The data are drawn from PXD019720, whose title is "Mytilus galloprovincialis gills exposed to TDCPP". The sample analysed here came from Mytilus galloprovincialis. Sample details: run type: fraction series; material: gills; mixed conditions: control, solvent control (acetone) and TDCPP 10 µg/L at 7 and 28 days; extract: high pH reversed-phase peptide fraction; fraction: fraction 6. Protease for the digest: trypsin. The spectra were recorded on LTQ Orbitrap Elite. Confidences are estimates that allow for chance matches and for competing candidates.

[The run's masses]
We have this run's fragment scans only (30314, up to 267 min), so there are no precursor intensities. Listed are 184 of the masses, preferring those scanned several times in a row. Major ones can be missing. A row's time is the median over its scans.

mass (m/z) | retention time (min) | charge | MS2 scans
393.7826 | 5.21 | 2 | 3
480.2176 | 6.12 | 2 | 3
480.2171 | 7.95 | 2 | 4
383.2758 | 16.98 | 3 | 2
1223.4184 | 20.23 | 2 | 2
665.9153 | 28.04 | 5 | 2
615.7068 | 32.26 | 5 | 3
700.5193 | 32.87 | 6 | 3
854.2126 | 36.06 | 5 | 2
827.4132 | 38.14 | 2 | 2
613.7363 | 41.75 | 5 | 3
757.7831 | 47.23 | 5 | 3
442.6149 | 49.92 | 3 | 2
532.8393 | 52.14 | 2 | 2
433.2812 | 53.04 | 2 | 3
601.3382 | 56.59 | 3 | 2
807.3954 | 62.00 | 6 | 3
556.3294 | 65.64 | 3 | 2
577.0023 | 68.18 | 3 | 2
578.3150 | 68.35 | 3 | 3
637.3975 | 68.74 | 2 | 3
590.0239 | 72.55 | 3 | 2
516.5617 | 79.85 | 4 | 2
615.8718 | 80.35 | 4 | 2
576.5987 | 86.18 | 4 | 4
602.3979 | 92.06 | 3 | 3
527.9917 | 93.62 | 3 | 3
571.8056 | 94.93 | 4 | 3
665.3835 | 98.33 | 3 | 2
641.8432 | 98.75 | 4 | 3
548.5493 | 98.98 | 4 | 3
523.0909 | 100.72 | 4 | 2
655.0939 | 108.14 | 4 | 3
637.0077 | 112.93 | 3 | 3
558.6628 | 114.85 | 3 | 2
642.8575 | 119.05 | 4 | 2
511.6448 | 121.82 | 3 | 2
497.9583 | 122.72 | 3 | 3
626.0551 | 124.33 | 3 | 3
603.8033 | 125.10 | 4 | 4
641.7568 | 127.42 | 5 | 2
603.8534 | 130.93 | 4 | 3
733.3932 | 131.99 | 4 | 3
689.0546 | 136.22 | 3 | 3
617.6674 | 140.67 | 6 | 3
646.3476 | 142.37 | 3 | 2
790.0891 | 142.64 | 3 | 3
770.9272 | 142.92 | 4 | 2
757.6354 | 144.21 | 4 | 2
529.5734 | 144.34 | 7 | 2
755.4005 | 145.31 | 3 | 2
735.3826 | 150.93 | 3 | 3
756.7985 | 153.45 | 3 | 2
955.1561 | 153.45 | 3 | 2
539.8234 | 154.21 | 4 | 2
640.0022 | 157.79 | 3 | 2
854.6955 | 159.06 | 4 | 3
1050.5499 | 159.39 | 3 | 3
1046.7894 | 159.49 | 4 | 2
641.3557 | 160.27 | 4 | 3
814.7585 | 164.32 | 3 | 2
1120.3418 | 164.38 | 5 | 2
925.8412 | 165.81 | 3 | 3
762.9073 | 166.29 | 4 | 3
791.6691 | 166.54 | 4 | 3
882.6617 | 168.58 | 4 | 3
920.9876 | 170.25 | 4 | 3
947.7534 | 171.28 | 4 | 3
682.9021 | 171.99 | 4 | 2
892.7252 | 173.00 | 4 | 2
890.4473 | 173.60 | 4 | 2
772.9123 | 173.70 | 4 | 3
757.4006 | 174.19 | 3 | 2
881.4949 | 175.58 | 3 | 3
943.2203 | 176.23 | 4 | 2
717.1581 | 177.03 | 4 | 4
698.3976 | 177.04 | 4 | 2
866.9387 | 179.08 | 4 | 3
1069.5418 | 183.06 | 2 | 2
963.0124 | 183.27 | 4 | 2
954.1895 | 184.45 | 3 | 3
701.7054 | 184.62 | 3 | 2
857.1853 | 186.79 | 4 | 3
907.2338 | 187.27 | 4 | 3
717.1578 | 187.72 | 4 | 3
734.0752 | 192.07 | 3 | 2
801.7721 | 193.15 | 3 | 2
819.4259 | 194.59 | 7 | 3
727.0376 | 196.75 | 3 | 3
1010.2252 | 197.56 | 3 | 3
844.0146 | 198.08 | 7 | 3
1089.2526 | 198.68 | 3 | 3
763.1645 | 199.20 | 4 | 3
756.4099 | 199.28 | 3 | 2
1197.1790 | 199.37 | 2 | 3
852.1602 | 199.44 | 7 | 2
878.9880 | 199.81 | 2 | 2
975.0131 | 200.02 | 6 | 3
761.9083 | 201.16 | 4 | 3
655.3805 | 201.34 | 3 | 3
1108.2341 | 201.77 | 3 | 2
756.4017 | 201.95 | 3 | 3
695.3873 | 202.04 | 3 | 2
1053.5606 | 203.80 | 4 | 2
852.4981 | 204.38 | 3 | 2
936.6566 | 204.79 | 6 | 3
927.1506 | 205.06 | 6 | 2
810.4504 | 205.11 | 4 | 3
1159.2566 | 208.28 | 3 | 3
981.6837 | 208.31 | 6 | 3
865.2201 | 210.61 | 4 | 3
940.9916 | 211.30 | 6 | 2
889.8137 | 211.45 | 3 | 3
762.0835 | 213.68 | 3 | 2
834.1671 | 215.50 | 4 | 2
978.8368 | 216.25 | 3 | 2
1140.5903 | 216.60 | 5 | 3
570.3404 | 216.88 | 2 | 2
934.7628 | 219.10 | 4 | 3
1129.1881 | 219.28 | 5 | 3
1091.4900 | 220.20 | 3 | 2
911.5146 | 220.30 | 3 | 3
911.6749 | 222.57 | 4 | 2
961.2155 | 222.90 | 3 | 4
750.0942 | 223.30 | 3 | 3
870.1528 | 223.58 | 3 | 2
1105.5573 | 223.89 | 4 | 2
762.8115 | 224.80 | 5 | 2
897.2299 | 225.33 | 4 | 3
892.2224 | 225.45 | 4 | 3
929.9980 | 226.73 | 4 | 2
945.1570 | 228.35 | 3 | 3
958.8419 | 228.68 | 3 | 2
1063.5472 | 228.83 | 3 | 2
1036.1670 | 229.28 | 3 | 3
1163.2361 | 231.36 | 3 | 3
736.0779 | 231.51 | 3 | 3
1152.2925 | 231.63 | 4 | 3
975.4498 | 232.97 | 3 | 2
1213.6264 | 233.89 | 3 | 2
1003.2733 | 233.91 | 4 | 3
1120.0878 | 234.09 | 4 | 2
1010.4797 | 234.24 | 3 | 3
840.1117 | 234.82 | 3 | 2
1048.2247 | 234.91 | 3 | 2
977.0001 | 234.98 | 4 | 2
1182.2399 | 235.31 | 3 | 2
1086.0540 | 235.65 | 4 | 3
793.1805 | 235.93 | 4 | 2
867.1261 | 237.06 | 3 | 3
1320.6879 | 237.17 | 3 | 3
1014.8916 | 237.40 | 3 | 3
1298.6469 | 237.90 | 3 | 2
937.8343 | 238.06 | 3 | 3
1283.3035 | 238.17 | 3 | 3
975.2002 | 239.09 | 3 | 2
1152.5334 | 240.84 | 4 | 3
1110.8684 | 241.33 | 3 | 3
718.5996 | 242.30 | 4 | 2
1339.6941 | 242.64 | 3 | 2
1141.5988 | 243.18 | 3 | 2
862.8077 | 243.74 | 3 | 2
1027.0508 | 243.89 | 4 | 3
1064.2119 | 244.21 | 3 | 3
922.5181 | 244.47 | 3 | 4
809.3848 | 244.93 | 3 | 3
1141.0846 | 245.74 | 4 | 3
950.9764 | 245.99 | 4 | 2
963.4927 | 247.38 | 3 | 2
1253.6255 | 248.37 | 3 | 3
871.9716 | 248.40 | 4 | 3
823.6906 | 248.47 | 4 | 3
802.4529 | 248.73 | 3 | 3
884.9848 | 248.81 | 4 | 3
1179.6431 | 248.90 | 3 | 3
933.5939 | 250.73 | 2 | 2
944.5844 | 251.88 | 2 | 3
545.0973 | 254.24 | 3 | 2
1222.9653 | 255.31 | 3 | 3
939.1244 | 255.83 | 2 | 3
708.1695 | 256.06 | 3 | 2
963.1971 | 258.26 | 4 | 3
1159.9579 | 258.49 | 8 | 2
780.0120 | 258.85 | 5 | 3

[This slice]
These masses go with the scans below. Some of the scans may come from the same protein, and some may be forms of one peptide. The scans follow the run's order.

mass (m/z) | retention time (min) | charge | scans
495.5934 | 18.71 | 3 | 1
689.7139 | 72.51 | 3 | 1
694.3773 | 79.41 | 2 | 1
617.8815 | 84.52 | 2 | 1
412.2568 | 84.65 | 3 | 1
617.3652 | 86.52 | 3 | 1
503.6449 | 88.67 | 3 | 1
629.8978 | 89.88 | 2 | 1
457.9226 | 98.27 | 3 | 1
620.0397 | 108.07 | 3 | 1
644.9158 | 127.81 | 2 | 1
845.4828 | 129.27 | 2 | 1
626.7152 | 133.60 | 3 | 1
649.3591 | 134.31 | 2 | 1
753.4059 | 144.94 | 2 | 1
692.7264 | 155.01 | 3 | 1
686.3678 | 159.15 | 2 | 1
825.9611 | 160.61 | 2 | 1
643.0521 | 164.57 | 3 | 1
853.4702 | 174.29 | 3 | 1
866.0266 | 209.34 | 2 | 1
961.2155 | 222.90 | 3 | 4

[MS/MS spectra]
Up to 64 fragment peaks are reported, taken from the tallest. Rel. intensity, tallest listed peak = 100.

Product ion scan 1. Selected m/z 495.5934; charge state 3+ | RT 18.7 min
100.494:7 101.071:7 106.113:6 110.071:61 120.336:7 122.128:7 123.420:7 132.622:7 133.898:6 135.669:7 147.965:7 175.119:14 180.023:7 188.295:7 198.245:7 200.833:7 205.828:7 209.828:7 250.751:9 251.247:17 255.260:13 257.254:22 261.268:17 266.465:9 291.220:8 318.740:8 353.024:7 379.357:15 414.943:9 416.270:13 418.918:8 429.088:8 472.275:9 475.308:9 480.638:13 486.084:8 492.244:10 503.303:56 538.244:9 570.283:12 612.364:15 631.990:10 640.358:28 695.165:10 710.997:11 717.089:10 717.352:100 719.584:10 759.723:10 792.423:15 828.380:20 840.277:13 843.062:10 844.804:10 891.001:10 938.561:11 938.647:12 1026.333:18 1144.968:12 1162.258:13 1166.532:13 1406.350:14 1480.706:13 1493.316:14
Leading candidate: (+229.16)-SVSHQPQTSER (prob. 99%)
Peak assignments: Q immonium = 101.071, H immonium = 110.071, y1 = 175.119, b2 = 416.270, a3 = 475.308, y4 = 492.244, b3 = 503.303, a4 = 612.364, b4 = 640.358, y6 = 717.352, y7-NH3 = 828.380

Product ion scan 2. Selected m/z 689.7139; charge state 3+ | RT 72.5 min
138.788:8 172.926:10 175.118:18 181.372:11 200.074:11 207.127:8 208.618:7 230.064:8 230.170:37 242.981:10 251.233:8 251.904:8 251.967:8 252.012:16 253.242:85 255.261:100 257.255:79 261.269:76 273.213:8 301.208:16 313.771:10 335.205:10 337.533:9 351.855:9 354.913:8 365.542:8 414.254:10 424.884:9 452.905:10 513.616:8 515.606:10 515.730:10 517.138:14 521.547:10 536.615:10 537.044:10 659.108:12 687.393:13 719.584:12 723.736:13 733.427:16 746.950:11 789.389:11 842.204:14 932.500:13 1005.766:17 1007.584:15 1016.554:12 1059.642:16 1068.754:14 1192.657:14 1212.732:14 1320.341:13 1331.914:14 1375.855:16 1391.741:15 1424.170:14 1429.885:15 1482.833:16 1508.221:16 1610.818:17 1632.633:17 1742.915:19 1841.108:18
Leading candidate: (+229.16)-AIESGTSGQSAVMSK(+229.16)R (prob. 90%)
Peak assignments: y1 = 175.118, cleaved tag = 230.170, a1 = 273.213, b1 = 301.208, b5 = 687.393, y4-NH3 = 733.427, b8 = 932.500, y7 = 1007.584, y9 = 1192.657

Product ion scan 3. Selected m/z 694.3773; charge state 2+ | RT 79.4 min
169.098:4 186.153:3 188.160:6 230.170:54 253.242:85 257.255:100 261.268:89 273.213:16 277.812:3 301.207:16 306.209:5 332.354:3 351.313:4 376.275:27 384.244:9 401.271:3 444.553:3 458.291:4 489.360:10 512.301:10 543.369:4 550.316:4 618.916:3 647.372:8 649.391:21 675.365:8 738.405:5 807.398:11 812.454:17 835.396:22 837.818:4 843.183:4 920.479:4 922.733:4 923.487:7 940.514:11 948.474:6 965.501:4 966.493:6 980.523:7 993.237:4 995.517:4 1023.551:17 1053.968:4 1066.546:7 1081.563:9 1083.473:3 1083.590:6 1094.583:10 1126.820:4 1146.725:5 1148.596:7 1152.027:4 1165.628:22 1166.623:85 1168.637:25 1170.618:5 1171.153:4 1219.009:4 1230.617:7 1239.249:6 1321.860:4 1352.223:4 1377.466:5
Leading candidate: (+229.16)-AM(+15.99)QYC(+57.02)IK(+229.16) (prob. 90%)
Peak assignments: cleaved tag = 230.170, a1 = 273.213, b1 = 301.207, y1 = 376.275, b2-CH4SO = 384.244, y2 = 489.360, b3-CH4SO = 512.301, y3 = 649.391, b4-CH4SO = 675.365, y4 = 812.454, b5-CH4SO = 835.396, y5-NH3 = 923.487, y5 = 940.514, b6-CH4SO = 948.474, y6-CH4SO = 1023.551

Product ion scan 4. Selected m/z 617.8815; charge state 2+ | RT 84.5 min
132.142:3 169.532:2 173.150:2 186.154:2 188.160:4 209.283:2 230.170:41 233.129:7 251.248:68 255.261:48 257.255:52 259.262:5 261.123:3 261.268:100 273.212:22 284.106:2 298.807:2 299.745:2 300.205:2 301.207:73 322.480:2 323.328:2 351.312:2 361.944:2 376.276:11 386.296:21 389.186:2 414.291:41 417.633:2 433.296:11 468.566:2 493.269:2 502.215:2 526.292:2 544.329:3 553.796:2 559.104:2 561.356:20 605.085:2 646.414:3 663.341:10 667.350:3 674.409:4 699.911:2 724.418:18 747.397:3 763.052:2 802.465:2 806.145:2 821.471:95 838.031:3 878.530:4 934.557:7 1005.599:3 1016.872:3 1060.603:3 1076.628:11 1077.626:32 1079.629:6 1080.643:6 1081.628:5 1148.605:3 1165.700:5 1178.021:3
Leading candidate: (+229.16)-AIPYQGK(+229.16) (prob. 99%)
Peak assignments: cleaved tag = 230.170, int. PY-CO = 233.129, int. PY = 261.123, a1 = 273.212, b1 = 301.207, y1 = 376.276, a2 = 386.296, b2 = 414.291, y2 = 433.296, y3-NH3 = 544.329, y3 = 561.356, a4 = 646.414, b4 = 674.409, y4 = 724.418, b5 = 802.465, y5 = 821.471, y6 = 934.557

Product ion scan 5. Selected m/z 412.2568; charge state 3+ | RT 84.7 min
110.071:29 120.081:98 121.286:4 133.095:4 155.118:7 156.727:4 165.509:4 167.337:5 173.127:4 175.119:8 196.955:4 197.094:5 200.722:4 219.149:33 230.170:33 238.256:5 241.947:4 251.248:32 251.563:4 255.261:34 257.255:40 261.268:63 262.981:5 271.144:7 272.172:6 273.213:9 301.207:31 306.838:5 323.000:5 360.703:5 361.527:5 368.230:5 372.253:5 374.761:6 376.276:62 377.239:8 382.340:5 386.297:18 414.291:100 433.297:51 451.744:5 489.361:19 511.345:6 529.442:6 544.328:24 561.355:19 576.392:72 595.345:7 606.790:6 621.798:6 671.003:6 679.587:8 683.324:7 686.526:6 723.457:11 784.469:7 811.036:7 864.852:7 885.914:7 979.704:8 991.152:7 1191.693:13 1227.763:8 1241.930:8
Same neutral mass as scan 4, at another charge and at about the same time. Recurring here: that scan's b1, b2, y1, y2 and y3.
Leading candidate: (+229.16)-AIPYQGK(+229.16) (prob. 98%)
Peak assignments: cleaved tag = 230.170, a1 = 273.213, b1 = 301.207, y1 = 376.276, a2 = 386.297, b2 = 414.291, y2 = 433.297, b3 = 511.345, y3-NH3 = 544.328, y3 = 561.355

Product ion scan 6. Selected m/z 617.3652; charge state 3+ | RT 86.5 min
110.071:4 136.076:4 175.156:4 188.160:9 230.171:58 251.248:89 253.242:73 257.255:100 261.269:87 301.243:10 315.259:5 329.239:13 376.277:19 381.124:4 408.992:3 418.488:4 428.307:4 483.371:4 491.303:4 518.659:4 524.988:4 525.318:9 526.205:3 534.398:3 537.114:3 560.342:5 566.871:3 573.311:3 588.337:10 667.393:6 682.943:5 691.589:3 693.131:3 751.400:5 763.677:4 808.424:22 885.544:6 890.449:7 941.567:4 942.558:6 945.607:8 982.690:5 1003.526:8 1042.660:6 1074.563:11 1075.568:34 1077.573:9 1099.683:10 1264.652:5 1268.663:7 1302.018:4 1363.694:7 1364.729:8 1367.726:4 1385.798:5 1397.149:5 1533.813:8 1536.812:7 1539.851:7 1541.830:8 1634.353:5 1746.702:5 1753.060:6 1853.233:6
Leading candidate: (+229.16)-VVC(+57.02)YGPPK(+229.16)DK(+229.16) (prob. 90%)
Peak assignments: Y immonium = 136.076, cleaved tag = 230.171, a1 = 301.243, b1 = 329.239, y1 = 376.277, b2 = 428.307, y2 = 491.303, a3 = 560.342, b3 = 588.337, b4 = 751.400, b5 = 808.424, y4 = 945.607, y5 = 1042.660, y6 = 1099.683

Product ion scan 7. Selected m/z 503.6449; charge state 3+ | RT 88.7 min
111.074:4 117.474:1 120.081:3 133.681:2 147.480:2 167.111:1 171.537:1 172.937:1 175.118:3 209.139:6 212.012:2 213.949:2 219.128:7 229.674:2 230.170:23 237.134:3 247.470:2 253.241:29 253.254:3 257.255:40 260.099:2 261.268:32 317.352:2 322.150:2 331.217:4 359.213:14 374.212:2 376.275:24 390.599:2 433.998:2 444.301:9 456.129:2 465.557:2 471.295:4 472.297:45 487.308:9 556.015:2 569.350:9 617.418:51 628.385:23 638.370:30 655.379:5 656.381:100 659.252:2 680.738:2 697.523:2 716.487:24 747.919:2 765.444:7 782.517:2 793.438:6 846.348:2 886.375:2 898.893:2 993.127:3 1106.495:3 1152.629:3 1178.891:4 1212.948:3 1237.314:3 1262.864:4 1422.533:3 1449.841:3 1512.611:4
Leading candidate: (+229.16)-EIPSHVLQK(+229.16) (prob. 99%)
Peak assignments: int. HV-CO = 209.139, cleaved tag = 230.170, int. HV = 237.134, int. PSH = 322.150, a1 = 331.217, b1 = 359.213, y1 = 376.275, a2 = 444.301, b2 = 472.297, y2-NH3 = 487.308, b3 = 569.350, y3 = 617.418, a4 = 628.385, b4-H2O = 638.370, b4 = 656.381, y4 = 716.487, a5 = 765.444, b5 = 793.438

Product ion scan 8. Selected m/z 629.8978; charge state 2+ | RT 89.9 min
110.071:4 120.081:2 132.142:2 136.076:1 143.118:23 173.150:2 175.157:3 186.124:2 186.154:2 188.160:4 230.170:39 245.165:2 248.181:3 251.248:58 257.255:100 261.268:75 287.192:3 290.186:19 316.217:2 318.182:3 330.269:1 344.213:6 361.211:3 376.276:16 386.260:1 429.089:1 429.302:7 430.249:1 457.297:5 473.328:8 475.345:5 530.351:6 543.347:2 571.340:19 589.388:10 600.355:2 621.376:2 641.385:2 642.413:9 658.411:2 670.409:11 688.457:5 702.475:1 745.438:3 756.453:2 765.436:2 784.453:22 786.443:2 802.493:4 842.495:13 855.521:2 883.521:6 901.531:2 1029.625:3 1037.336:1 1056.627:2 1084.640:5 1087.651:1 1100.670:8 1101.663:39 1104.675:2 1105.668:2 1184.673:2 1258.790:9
Leading candidate: (+229.16)-QVNVNVK(+229.16) (prob. 98%)
Peak assignments: cleaved tag = 230.170, y1 = 376.276, a2 = 429.302, b2 = 457.297, y2 = 475.345, a3 = 543.347, b3 = 571.340, y3 = 589.388, a4 = 642.413, b4 = 670.409, y4 = 688.457, a5 = 756.453, b5 = 784.453, y5 = 802.493, a6 = 855.521, b6 = 883.521, p = 1258.790

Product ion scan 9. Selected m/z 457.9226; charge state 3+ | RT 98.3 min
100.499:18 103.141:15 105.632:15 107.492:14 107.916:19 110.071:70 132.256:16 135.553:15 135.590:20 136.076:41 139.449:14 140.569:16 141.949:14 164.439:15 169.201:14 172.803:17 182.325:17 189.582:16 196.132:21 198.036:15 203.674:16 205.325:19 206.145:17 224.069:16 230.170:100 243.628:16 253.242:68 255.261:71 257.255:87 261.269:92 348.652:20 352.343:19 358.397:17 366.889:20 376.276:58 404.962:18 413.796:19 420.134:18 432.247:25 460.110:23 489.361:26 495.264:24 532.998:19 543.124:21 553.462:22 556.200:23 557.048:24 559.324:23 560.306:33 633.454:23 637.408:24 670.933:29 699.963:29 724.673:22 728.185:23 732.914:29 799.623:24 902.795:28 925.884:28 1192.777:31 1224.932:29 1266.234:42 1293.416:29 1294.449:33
Leading candidate: (+229.16)-AMQYC(+57.02)IK(+229.16) (prob. 85%)
Peak assignments: Y immonium = 136.076, cleaved tag = 230.170, y1 = 376.276, b2 = 432.247, y2 = 489.361, b3 = 560.306

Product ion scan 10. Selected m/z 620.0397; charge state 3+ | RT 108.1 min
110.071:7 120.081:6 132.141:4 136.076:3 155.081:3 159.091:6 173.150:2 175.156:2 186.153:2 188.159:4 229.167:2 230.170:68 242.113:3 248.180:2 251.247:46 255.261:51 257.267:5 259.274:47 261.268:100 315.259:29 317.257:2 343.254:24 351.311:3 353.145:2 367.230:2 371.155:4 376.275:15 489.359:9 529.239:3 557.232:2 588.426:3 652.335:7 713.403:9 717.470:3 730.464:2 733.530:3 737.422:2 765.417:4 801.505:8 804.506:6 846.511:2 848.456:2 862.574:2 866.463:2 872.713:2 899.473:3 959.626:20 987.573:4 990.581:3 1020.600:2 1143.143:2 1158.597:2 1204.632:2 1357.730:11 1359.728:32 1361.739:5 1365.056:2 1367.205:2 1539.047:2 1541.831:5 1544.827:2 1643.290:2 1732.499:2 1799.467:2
Leading candidate: (+229.16)-IPGSEWPEK(+229.16)K(+229.16) (prob. 99%)
Peak assignments: W immonium = 159.091, cleaved tag = 230.170, a1 = 315.259, b1 = 343.254, y1 = 376.275, b5 = 713.403, y2 = 733.530, y3 = 862.574, b6 = 899.473, y4 = 959.626

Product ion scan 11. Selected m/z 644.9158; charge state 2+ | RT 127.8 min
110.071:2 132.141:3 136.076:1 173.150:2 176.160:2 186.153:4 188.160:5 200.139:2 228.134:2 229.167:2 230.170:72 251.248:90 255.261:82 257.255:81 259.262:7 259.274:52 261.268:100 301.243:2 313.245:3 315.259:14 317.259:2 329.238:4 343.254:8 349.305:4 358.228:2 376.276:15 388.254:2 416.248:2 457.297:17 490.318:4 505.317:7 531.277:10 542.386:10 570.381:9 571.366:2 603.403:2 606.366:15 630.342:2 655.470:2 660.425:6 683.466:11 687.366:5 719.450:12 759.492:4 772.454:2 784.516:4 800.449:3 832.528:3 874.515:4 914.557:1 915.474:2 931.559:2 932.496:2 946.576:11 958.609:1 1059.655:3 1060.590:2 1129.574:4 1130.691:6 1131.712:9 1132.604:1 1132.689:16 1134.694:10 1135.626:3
Leading candidate: (+229.16)-INILTEK(+229.16) (prob. 85%)
Peak assignments: cleaved tag = 230.170, a1 = 315.259, b1 = 343.254, y1 = 376.276, b2 = 457.297, y2 = 505.317, a3 = 542.386, b3 = 570.381, y3 = 606.366, a4 = 655.470, b4 = 683.466, y4 = 719.450, b5 = 784.516, y5 = 832.528, y6 = 946.576

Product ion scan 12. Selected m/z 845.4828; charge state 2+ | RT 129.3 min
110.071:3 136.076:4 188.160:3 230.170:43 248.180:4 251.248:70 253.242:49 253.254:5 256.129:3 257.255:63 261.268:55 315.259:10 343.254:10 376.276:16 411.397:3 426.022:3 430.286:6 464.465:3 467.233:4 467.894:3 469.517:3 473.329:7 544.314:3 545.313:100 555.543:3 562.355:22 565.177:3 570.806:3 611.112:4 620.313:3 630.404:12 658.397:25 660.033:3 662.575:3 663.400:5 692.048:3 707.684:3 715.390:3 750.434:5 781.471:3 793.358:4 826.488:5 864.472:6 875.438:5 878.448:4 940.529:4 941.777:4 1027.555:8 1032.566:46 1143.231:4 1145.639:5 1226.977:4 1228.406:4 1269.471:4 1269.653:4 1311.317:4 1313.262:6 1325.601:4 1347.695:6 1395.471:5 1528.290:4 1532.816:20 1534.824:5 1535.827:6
Leading candidate: (+229.16)-ISDIPANSTWK(+229.16) (prob. 99%)
Peak assignments: cleaved tag = 230.170, a1 = 315.259, b1 = 343.254, y1 = 376.276, b2 = 430.286, b3 = 545.313, y2 = 562.355, a4 = 630.404, b4 = 658.397, y3 = 663.400, y4 = 750.434, b6 = 826.488, y5 = 864.472, b7 = 940.529, b8 = 1027.555, y7 = 1032.566

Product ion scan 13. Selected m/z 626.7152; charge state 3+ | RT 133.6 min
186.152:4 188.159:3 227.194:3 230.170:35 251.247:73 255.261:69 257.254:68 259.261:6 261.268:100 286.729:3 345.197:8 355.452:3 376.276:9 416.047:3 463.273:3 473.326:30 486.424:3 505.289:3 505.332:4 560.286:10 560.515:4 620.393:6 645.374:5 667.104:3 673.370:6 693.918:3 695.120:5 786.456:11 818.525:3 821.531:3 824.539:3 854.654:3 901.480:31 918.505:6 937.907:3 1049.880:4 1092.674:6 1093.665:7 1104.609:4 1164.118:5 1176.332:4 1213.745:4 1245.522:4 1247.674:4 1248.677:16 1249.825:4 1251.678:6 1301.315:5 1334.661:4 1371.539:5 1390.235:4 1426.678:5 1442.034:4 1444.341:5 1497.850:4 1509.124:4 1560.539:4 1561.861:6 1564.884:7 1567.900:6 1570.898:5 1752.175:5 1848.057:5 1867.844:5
Leading candidate: (+229.16)-DTNLLDK(+229.16)FPK(+229.16) (prob. 99%)
Peak assignments: cleaved tag = 230.170, b1 = 345.197, y1 = 376.276, y2 = 473.326, b3 = 560.286, y3 = 620.393, a4 = 645.374, b4 = 673.370, b5 = 786.456, b6 = 901.480, y5 = 1092.674

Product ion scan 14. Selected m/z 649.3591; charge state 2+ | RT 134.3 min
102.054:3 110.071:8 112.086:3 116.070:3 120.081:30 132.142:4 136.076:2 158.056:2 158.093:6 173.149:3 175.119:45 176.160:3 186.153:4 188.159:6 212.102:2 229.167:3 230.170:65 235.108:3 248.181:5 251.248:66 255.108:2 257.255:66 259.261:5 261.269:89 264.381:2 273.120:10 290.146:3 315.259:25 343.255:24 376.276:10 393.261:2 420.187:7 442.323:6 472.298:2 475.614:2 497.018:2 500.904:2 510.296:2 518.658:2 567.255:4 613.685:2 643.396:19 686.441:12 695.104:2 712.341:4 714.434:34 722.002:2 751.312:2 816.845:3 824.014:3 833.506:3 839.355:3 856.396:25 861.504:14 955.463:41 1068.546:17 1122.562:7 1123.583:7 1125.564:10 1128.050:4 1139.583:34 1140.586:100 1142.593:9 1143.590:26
Leading candidate: (+229.16)-IVGSGAFFDR (prob. 99%)
Peak assignments: R-NH3 immonium = 112.086, F immonium = 120.081, y1-NH3 = 158.093, y1 = 175.119, cleaved tag = 230.170, y2-NH3 = 273.120, y2 = 290.146, a1 = 315.259, b1 = 343.255, y3-NH3 = 420.187, b2 = 442.323, y4-NH3 = 567.255, b5 = 643.396, a6 = 686.441, y6 = 712.341, b6 = 714.434, a7 = 833.506, y8 = 856.396, b7 = 861.504, y9 = 955.463

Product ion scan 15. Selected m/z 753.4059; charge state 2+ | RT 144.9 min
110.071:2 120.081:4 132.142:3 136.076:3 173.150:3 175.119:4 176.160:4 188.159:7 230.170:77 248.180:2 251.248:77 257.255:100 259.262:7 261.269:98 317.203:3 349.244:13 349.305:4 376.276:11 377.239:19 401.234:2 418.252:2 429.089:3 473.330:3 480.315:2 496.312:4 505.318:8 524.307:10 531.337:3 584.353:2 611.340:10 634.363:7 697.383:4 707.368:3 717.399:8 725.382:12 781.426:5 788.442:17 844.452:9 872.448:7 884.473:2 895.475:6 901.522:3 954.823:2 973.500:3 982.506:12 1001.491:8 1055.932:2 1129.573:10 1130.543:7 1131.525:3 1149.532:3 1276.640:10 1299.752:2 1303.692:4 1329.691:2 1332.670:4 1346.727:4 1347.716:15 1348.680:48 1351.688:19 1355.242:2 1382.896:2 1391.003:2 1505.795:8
Leading candidate: (+229.16)-FFSNFEEK(+229.16) (prob. 99%)
Peak assignments: F immonium = 120.081, cleaved tag = 230.170, a1 = 349.244, y1 = 376.276, b1 = 377.239, a2 = 496.312, y2 = 505.318, b2 = 524.307, b3 = 611.340, y3 = 634.363, a4 = 697.383, b4-H2O = 707.368, b4 = 725.382, y4 = 781.426, a5 = 844.452, b5 = 872.448, y5 = 895.475, a6 = 973.500, y6 = 982.506, b6 = 1001.491, y7 = 1129.573, b7 = 1130.543, p = 1505.795

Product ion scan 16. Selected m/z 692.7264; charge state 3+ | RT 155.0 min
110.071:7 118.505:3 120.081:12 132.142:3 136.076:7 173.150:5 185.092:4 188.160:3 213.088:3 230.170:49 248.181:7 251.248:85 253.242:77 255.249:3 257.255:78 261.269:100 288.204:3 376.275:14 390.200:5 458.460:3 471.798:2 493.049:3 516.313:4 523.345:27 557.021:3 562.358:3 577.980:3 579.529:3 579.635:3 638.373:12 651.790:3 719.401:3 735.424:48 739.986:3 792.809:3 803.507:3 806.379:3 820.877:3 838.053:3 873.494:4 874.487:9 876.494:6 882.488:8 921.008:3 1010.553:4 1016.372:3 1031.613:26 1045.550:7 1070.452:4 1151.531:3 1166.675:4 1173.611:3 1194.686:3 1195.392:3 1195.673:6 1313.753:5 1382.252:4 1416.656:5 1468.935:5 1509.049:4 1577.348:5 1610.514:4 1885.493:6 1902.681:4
Leading candidate: (+229.16)-SK(+229.16)LEDYFPDFK(+229.16) (prob. 99%)
Peak assignments: F immonium = 120.081, Y immonium = 136.076, cleaved tag = 230.170, y1 = 376.275, b5++ = 516.313, y2 = 523.345, y3 = 638.373, y4 = 735.424, y5 = 882.488, b5 = 1031.613, y6 = 1045.550, b6 = 1194.686

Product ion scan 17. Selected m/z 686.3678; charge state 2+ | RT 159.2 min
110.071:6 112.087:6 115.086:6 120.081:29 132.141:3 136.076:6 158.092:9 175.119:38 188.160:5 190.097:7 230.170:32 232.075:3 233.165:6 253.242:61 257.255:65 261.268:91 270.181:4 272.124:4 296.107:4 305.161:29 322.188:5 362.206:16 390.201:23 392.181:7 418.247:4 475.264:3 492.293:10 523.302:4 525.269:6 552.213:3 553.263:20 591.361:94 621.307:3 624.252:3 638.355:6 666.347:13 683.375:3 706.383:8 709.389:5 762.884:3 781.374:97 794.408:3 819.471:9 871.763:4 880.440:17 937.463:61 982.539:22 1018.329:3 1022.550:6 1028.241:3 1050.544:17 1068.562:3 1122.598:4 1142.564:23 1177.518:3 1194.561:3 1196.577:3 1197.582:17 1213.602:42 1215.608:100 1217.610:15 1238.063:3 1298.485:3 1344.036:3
Leading candidate: (+229.16)-C(+57.02)YLDVGLFR (prob. 99%)
Peak assignments: R-NH3 immonium = 112.087, F immonium = 120.081, Y immonium = 136.076, y1-NH3 = 158.092, y1 = 175.119, cleaved tag = 230.170, int. VGL = 270.181, int. DVG = 272.124, y2-NH3 = 305.161, y2 = 322.188, a1 = 362.206, b1 = 390.201, int. YLD = 392.181, y3-NH3 = 418.247, y4-NH3 = 475.264, y4 = 492.293, a2 = 525.269, b2 = 553.263, y5 = 591.361, a3 = 638.355, b3 = 666.347, y6 = 706.383, b4 = 781.374, y7 = 819.471, b5 = 880.440, b6 = 937.463, y8 = 982.539, a7 = 1022.550, b7 = 1050.544

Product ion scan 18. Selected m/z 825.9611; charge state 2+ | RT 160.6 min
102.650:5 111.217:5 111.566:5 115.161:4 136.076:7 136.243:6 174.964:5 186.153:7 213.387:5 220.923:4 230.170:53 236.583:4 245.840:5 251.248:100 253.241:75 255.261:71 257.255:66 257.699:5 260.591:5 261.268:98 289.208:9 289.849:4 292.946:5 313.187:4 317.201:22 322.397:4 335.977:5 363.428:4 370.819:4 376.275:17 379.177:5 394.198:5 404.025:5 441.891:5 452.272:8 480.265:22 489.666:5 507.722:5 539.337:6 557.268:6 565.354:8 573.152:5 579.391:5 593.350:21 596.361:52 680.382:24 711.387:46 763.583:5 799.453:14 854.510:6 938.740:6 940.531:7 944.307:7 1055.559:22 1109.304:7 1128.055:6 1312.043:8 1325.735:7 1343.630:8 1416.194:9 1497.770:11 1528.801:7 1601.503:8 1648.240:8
Leading candidate: (+229.16)-SYLSFLDGYK(+229.16) (prob. 99%)
Peak assignments: Y immonium = 136.076, cleaved tag = 230.170, a1 = 289.208, b1 = 317.201, y1 = 376.275, a2 = 452.272, b2 = 480.265, y2 = 539.337, a3 = 565.354, b3 = 593.350, y3 = 596.361, b4 = 680.382, y4 = 711.387, b6 = 940.531, b7 = 1055.559

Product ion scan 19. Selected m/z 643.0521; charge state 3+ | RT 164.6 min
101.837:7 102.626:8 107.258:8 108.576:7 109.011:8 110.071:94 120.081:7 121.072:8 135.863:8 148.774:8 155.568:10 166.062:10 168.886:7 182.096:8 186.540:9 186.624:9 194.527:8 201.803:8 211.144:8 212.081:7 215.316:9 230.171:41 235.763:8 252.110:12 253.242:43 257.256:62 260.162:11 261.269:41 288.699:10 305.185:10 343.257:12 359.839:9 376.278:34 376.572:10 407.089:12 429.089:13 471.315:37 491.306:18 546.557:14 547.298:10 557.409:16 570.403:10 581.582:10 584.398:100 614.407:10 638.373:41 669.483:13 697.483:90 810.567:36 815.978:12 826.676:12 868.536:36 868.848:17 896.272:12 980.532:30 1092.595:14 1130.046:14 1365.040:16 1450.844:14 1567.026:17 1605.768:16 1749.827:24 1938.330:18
Leading candidate: (+229.16)-GIALLIHNEVFDK(+229.16) (prob. 99%)
Peak assignments: H immonium = 110.071, F immonium = 120.081, cleaved tag = 230.171, y1 = 376.278, b3 = 471.315, y2 = 491.306, b4 = 584.398, y3 = 638.373, b5 = 697.483, b6 = 810.567, y6 = 980.532

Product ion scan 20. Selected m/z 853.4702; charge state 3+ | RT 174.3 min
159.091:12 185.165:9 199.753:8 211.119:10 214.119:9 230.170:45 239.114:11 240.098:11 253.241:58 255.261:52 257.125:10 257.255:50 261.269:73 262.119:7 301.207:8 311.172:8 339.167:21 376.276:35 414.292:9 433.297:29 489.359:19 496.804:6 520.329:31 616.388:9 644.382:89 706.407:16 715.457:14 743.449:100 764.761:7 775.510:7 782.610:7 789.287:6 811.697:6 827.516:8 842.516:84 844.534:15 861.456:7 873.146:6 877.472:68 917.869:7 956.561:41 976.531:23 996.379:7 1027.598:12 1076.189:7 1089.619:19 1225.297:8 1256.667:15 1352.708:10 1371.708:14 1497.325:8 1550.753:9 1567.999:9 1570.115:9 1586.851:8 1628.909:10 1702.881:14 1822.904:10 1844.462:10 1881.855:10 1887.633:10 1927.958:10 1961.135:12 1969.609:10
Leading candidate: (+229.16)-AITEVVNANDGGVLVGNWSGK(+229.16) (prob. 99%)
Peak assignments: W immonium = 159.091, int. VN = 214.119, cleaved tag = 230.170, b1 = 301.207, y1 = 376.276, b2 = 414.292, y2 = 433.297, y3 = 520.329, a4 = 616.388, b4 = 644.382, y4 = 706.407, a5 = 715.457, b5 = 743.449, b6 = 842.516, y6 = 877.472, b7 = 956.561, b8 = 1027.598, y8 = 1089.619, b10 = 1256.667, b12-H2O = 1352.708

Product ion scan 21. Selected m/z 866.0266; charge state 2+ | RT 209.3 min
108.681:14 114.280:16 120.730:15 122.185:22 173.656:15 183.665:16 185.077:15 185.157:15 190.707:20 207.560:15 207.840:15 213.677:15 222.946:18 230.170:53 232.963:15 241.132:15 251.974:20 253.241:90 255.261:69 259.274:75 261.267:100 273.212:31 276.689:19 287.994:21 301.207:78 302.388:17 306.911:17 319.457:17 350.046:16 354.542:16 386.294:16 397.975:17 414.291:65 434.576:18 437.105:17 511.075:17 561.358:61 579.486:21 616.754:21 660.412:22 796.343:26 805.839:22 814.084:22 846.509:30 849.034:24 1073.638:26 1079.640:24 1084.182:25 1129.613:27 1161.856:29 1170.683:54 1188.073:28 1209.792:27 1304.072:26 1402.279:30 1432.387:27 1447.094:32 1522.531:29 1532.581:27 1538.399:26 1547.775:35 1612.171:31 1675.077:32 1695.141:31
Leading candidate: (+229.16)-ALFPNIEDILK(+229.16) (prob. 99%)
Peak assignments: cleaved tag = 230.170, a1 = 273.212, b1 = 301.207, a2 = 386.294, b2 = 414.291, b3 = 561.358, y5 = 846.509, y7 = 1073.638, b8 = 1129.613, y8 = 1170.683

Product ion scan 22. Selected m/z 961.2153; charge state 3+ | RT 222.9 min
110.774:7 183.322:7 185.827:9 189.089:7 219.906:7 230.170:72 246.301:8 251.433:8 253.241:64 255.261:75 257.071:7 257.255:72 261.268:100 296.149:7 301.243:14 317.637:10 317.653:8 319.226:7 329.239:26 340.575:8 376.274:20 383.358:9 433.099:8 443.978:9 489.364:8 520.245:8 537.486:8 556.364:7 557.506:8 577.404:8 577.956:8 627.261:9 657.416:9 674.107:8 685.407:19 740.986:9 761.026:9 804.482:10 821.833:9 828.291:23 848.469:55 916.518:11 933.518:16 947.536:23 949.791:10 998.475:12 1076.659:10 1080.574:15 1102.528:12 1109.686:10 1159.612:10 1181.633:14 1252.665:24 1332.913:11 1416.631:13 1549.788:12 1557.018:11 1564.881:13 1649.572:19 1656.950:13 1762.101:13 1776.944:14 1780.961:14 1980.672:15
Leading candidate: (+229.16)-VLNEYVPDK(+229.16)LATFEEWLK(+229.16) (prob. 99%)
Peak assignments: cleaved tag = 230.170, a1 = 301.243, b1 = 329.239, y1 = 376.274, y2 = 489.364, b3 = 556.364, b4 = 685.407, y4 = 804.482, b5 = 848.469, y5 = 933.518, b6 = 947.536, y6 = 1080.574, b8 = 1159.612, y7 = 1181.633, y8 = 1252.665

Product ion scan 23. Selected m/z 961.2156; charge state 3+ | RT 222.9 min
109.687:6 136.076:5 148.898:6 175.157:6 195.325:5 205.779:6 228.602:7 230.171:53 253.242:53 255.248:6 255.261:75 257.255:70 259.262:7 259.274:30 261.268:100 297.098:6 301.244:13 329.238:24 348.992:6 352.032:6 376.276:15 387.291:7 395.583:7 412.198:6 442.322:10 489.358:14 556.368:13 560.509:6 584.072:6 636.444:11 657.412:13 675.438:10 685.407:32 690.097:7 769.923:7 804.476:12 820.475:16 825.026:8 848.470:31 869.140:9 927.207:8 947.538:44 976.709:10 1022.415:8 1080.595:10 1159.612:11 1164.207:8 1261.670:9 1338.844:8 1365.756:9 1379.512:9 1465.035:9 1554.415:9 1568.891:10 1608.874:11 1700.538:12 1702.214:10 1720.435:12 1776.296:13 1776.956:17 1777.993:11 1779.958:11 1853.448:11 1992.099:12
Same precursor as scan 22 and at about the same time. Shared peaks include scan 22's b4, b5, b6, b8, y1, y2, y4 and y6.
Leading candidate: (+229.16)-VLNEYVPDK(+229.16)LATFEEWLK(+229.16) (prob. 99%)
Peak assignments: Y immonium = 136.076, cleaved tag = 230.171, a1 = 301.244, b1 = 329.238, y1 = 376.276, b2 = 442.322, y2 = 489.358, b3 = 556.368, a4 = 657.412, y3 = 675.438, b4 = 685.407, y4 = 804.476, a5 = 820.475, b5 = 848.470, b6 = 947.538, y6 = 1080.595, b8 = 1159.612, y9 = 1365.756

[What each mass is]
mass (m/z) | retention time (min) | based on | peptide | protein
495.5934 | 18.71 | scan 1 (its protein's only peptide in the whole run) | (+229.16)-SVSHQPQTSER | Mitogen-activated protein kinase kinase kinase 7 (A0A024DAX7) (rests on one peptide)
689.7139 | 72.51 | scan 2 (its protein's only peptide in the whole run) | (+229.16)-AIESGTSGQSAVMSK(+229.16)R | a variant or close relative of NADH dehydrogenase [ubiquinone] 1 alpha subcomplex subunit 7 (A0A8B6FLR3) (rests on one peptide)
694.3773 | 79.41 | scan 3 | (+229.16)-AM(+15.99)QYC(+57.02)IK(+229.16) | Actin-modulator (A0A8B6D0L8)
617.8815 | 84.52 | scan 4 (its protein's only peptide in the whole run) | (+229.16)-AIPYQGK(+229.16) | Fibronectin type-III domain-containing protein (A0A8B6GZ64) (rests on one peptide)
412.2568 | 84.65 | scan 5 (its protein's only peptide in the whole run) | (+229.16)-AIPYQGK(+229.16) | Fibronectin type-III domain-containing protein (A0A8B6GZ64) (rests on one peptide)
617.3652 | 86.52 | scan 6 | (+229.16)-VVC(+57.02)YGPPK(+229.16)DK(+229.16) | Transglutaminase 1 (A0A8B6EMR0)
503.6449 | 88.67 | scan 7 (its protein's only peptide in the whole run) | (+229.16)-EIPSHVLQK(+229.16) | Elongin-C (A0A8B6HJS6) (rests on one peptide)
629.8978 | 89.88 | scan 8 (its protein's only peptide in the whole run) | (+229.16)-QVNVNVK(+229.16) | Uncharacterized protein (A0A8B6FUU8) (rests on one peptide)
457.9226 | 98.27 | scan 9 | (+229.16)-AMQYC(+57.02)IK(+229.16) | Actin-modulator (A0A8B6D0L8)
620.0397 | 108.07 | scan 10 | (+229.16)-IPGSEWPEK(+229.16)K(+229.16) | Prostaglandin-H2 D-isomerase / glutathione transferase (A0A8B6GEG5)
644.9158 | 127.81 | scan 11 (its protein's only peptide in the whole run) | (+229.16)-INILTEK(+229.16) | Luc7-like protein 3 (A0A8B6GR16) (rests on one peptide)
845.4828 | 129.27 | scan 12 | (+229.16)-ISDIPANSTWK(+229.16) | Transglutaminase 1 (A0A8B6EMR0)
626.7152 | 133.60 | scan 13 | (+229.16)-DTNLLDK(+229.16)FPK(+229.16) | Prostaglandin-H2 D-isomerase / glutathione transferase (A0A8B6GEG5)
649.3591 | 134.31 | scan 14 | (+229.16)-IVGSGAFFDR | GPR158/179 extracellular domain-containing protein (A0A8B6F1F9)
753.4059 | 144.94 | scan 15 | (+229.16)-FFSNFEEK(+229.16) | Uncharacterized protein (A0A8B6ES39)
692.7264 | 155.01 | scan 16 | (+229.16)-SK(+229.16)LEDYFPDFK(+229.16) | Guanine nucleotide-binding protein G(s) subunit alpha (A0A8B6HD95)
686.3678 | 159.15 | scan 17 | (+229.16)-C(+57.02)YLDVGLFR | Large ribosomal subunit protein uL18 (A0A8B6GGN9)
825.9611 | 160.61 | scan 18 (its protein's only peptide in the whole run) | (+229.16)-SYLSFLDGYK(+229.16) | Core-binding (CB) domain-containing protein (A0A8B6G6U8) (rests on one peptide)
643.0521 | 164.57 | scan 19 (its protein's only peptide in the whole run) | (+229.16)-GIALLIHNEVFDK(+229.16) | Caspase 7 (A0A8B6C1F6) (rests on one peptide)
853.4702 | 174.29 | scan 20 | (+229.16)-AITEVVNANDGGVLVGNWSGK(+229.16) | Transglutaminase 1 (A0A8B6EMR0)
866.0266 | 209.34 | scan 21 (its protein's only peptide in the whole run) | (+229.16)-ALFPNIEDILK(+229.16) | Rho guanine nucleotide exchange factor 11 (A0A8B6DSP0) (rests on one peptide)
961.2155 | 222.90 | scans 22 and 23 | (+229.16)-VLNEYVPDK(+229.16)LATFEEWLK(+229.16) | Prostaglandin-H2 D-isomerase / glutathione transferase (A0A8B6GEG5)

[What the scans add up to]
- Scans 6, 12 and 20: 3 peptides of Transglutaminase 1 (MGAL_10B082882, A0A8B6EMR0). These scans cover residues 36-45, 393-413 and 833-843 of its 880 residues.
- Scans 10, 13, 22 and 23: 3 peptides of Prostaglandin-H2 D-isomerase / glutathione transferase (MGAL_10B019345, A0A8B6GEG5). These scans cover residues 34-43, 121-138 and 170-179 of its 205 residues.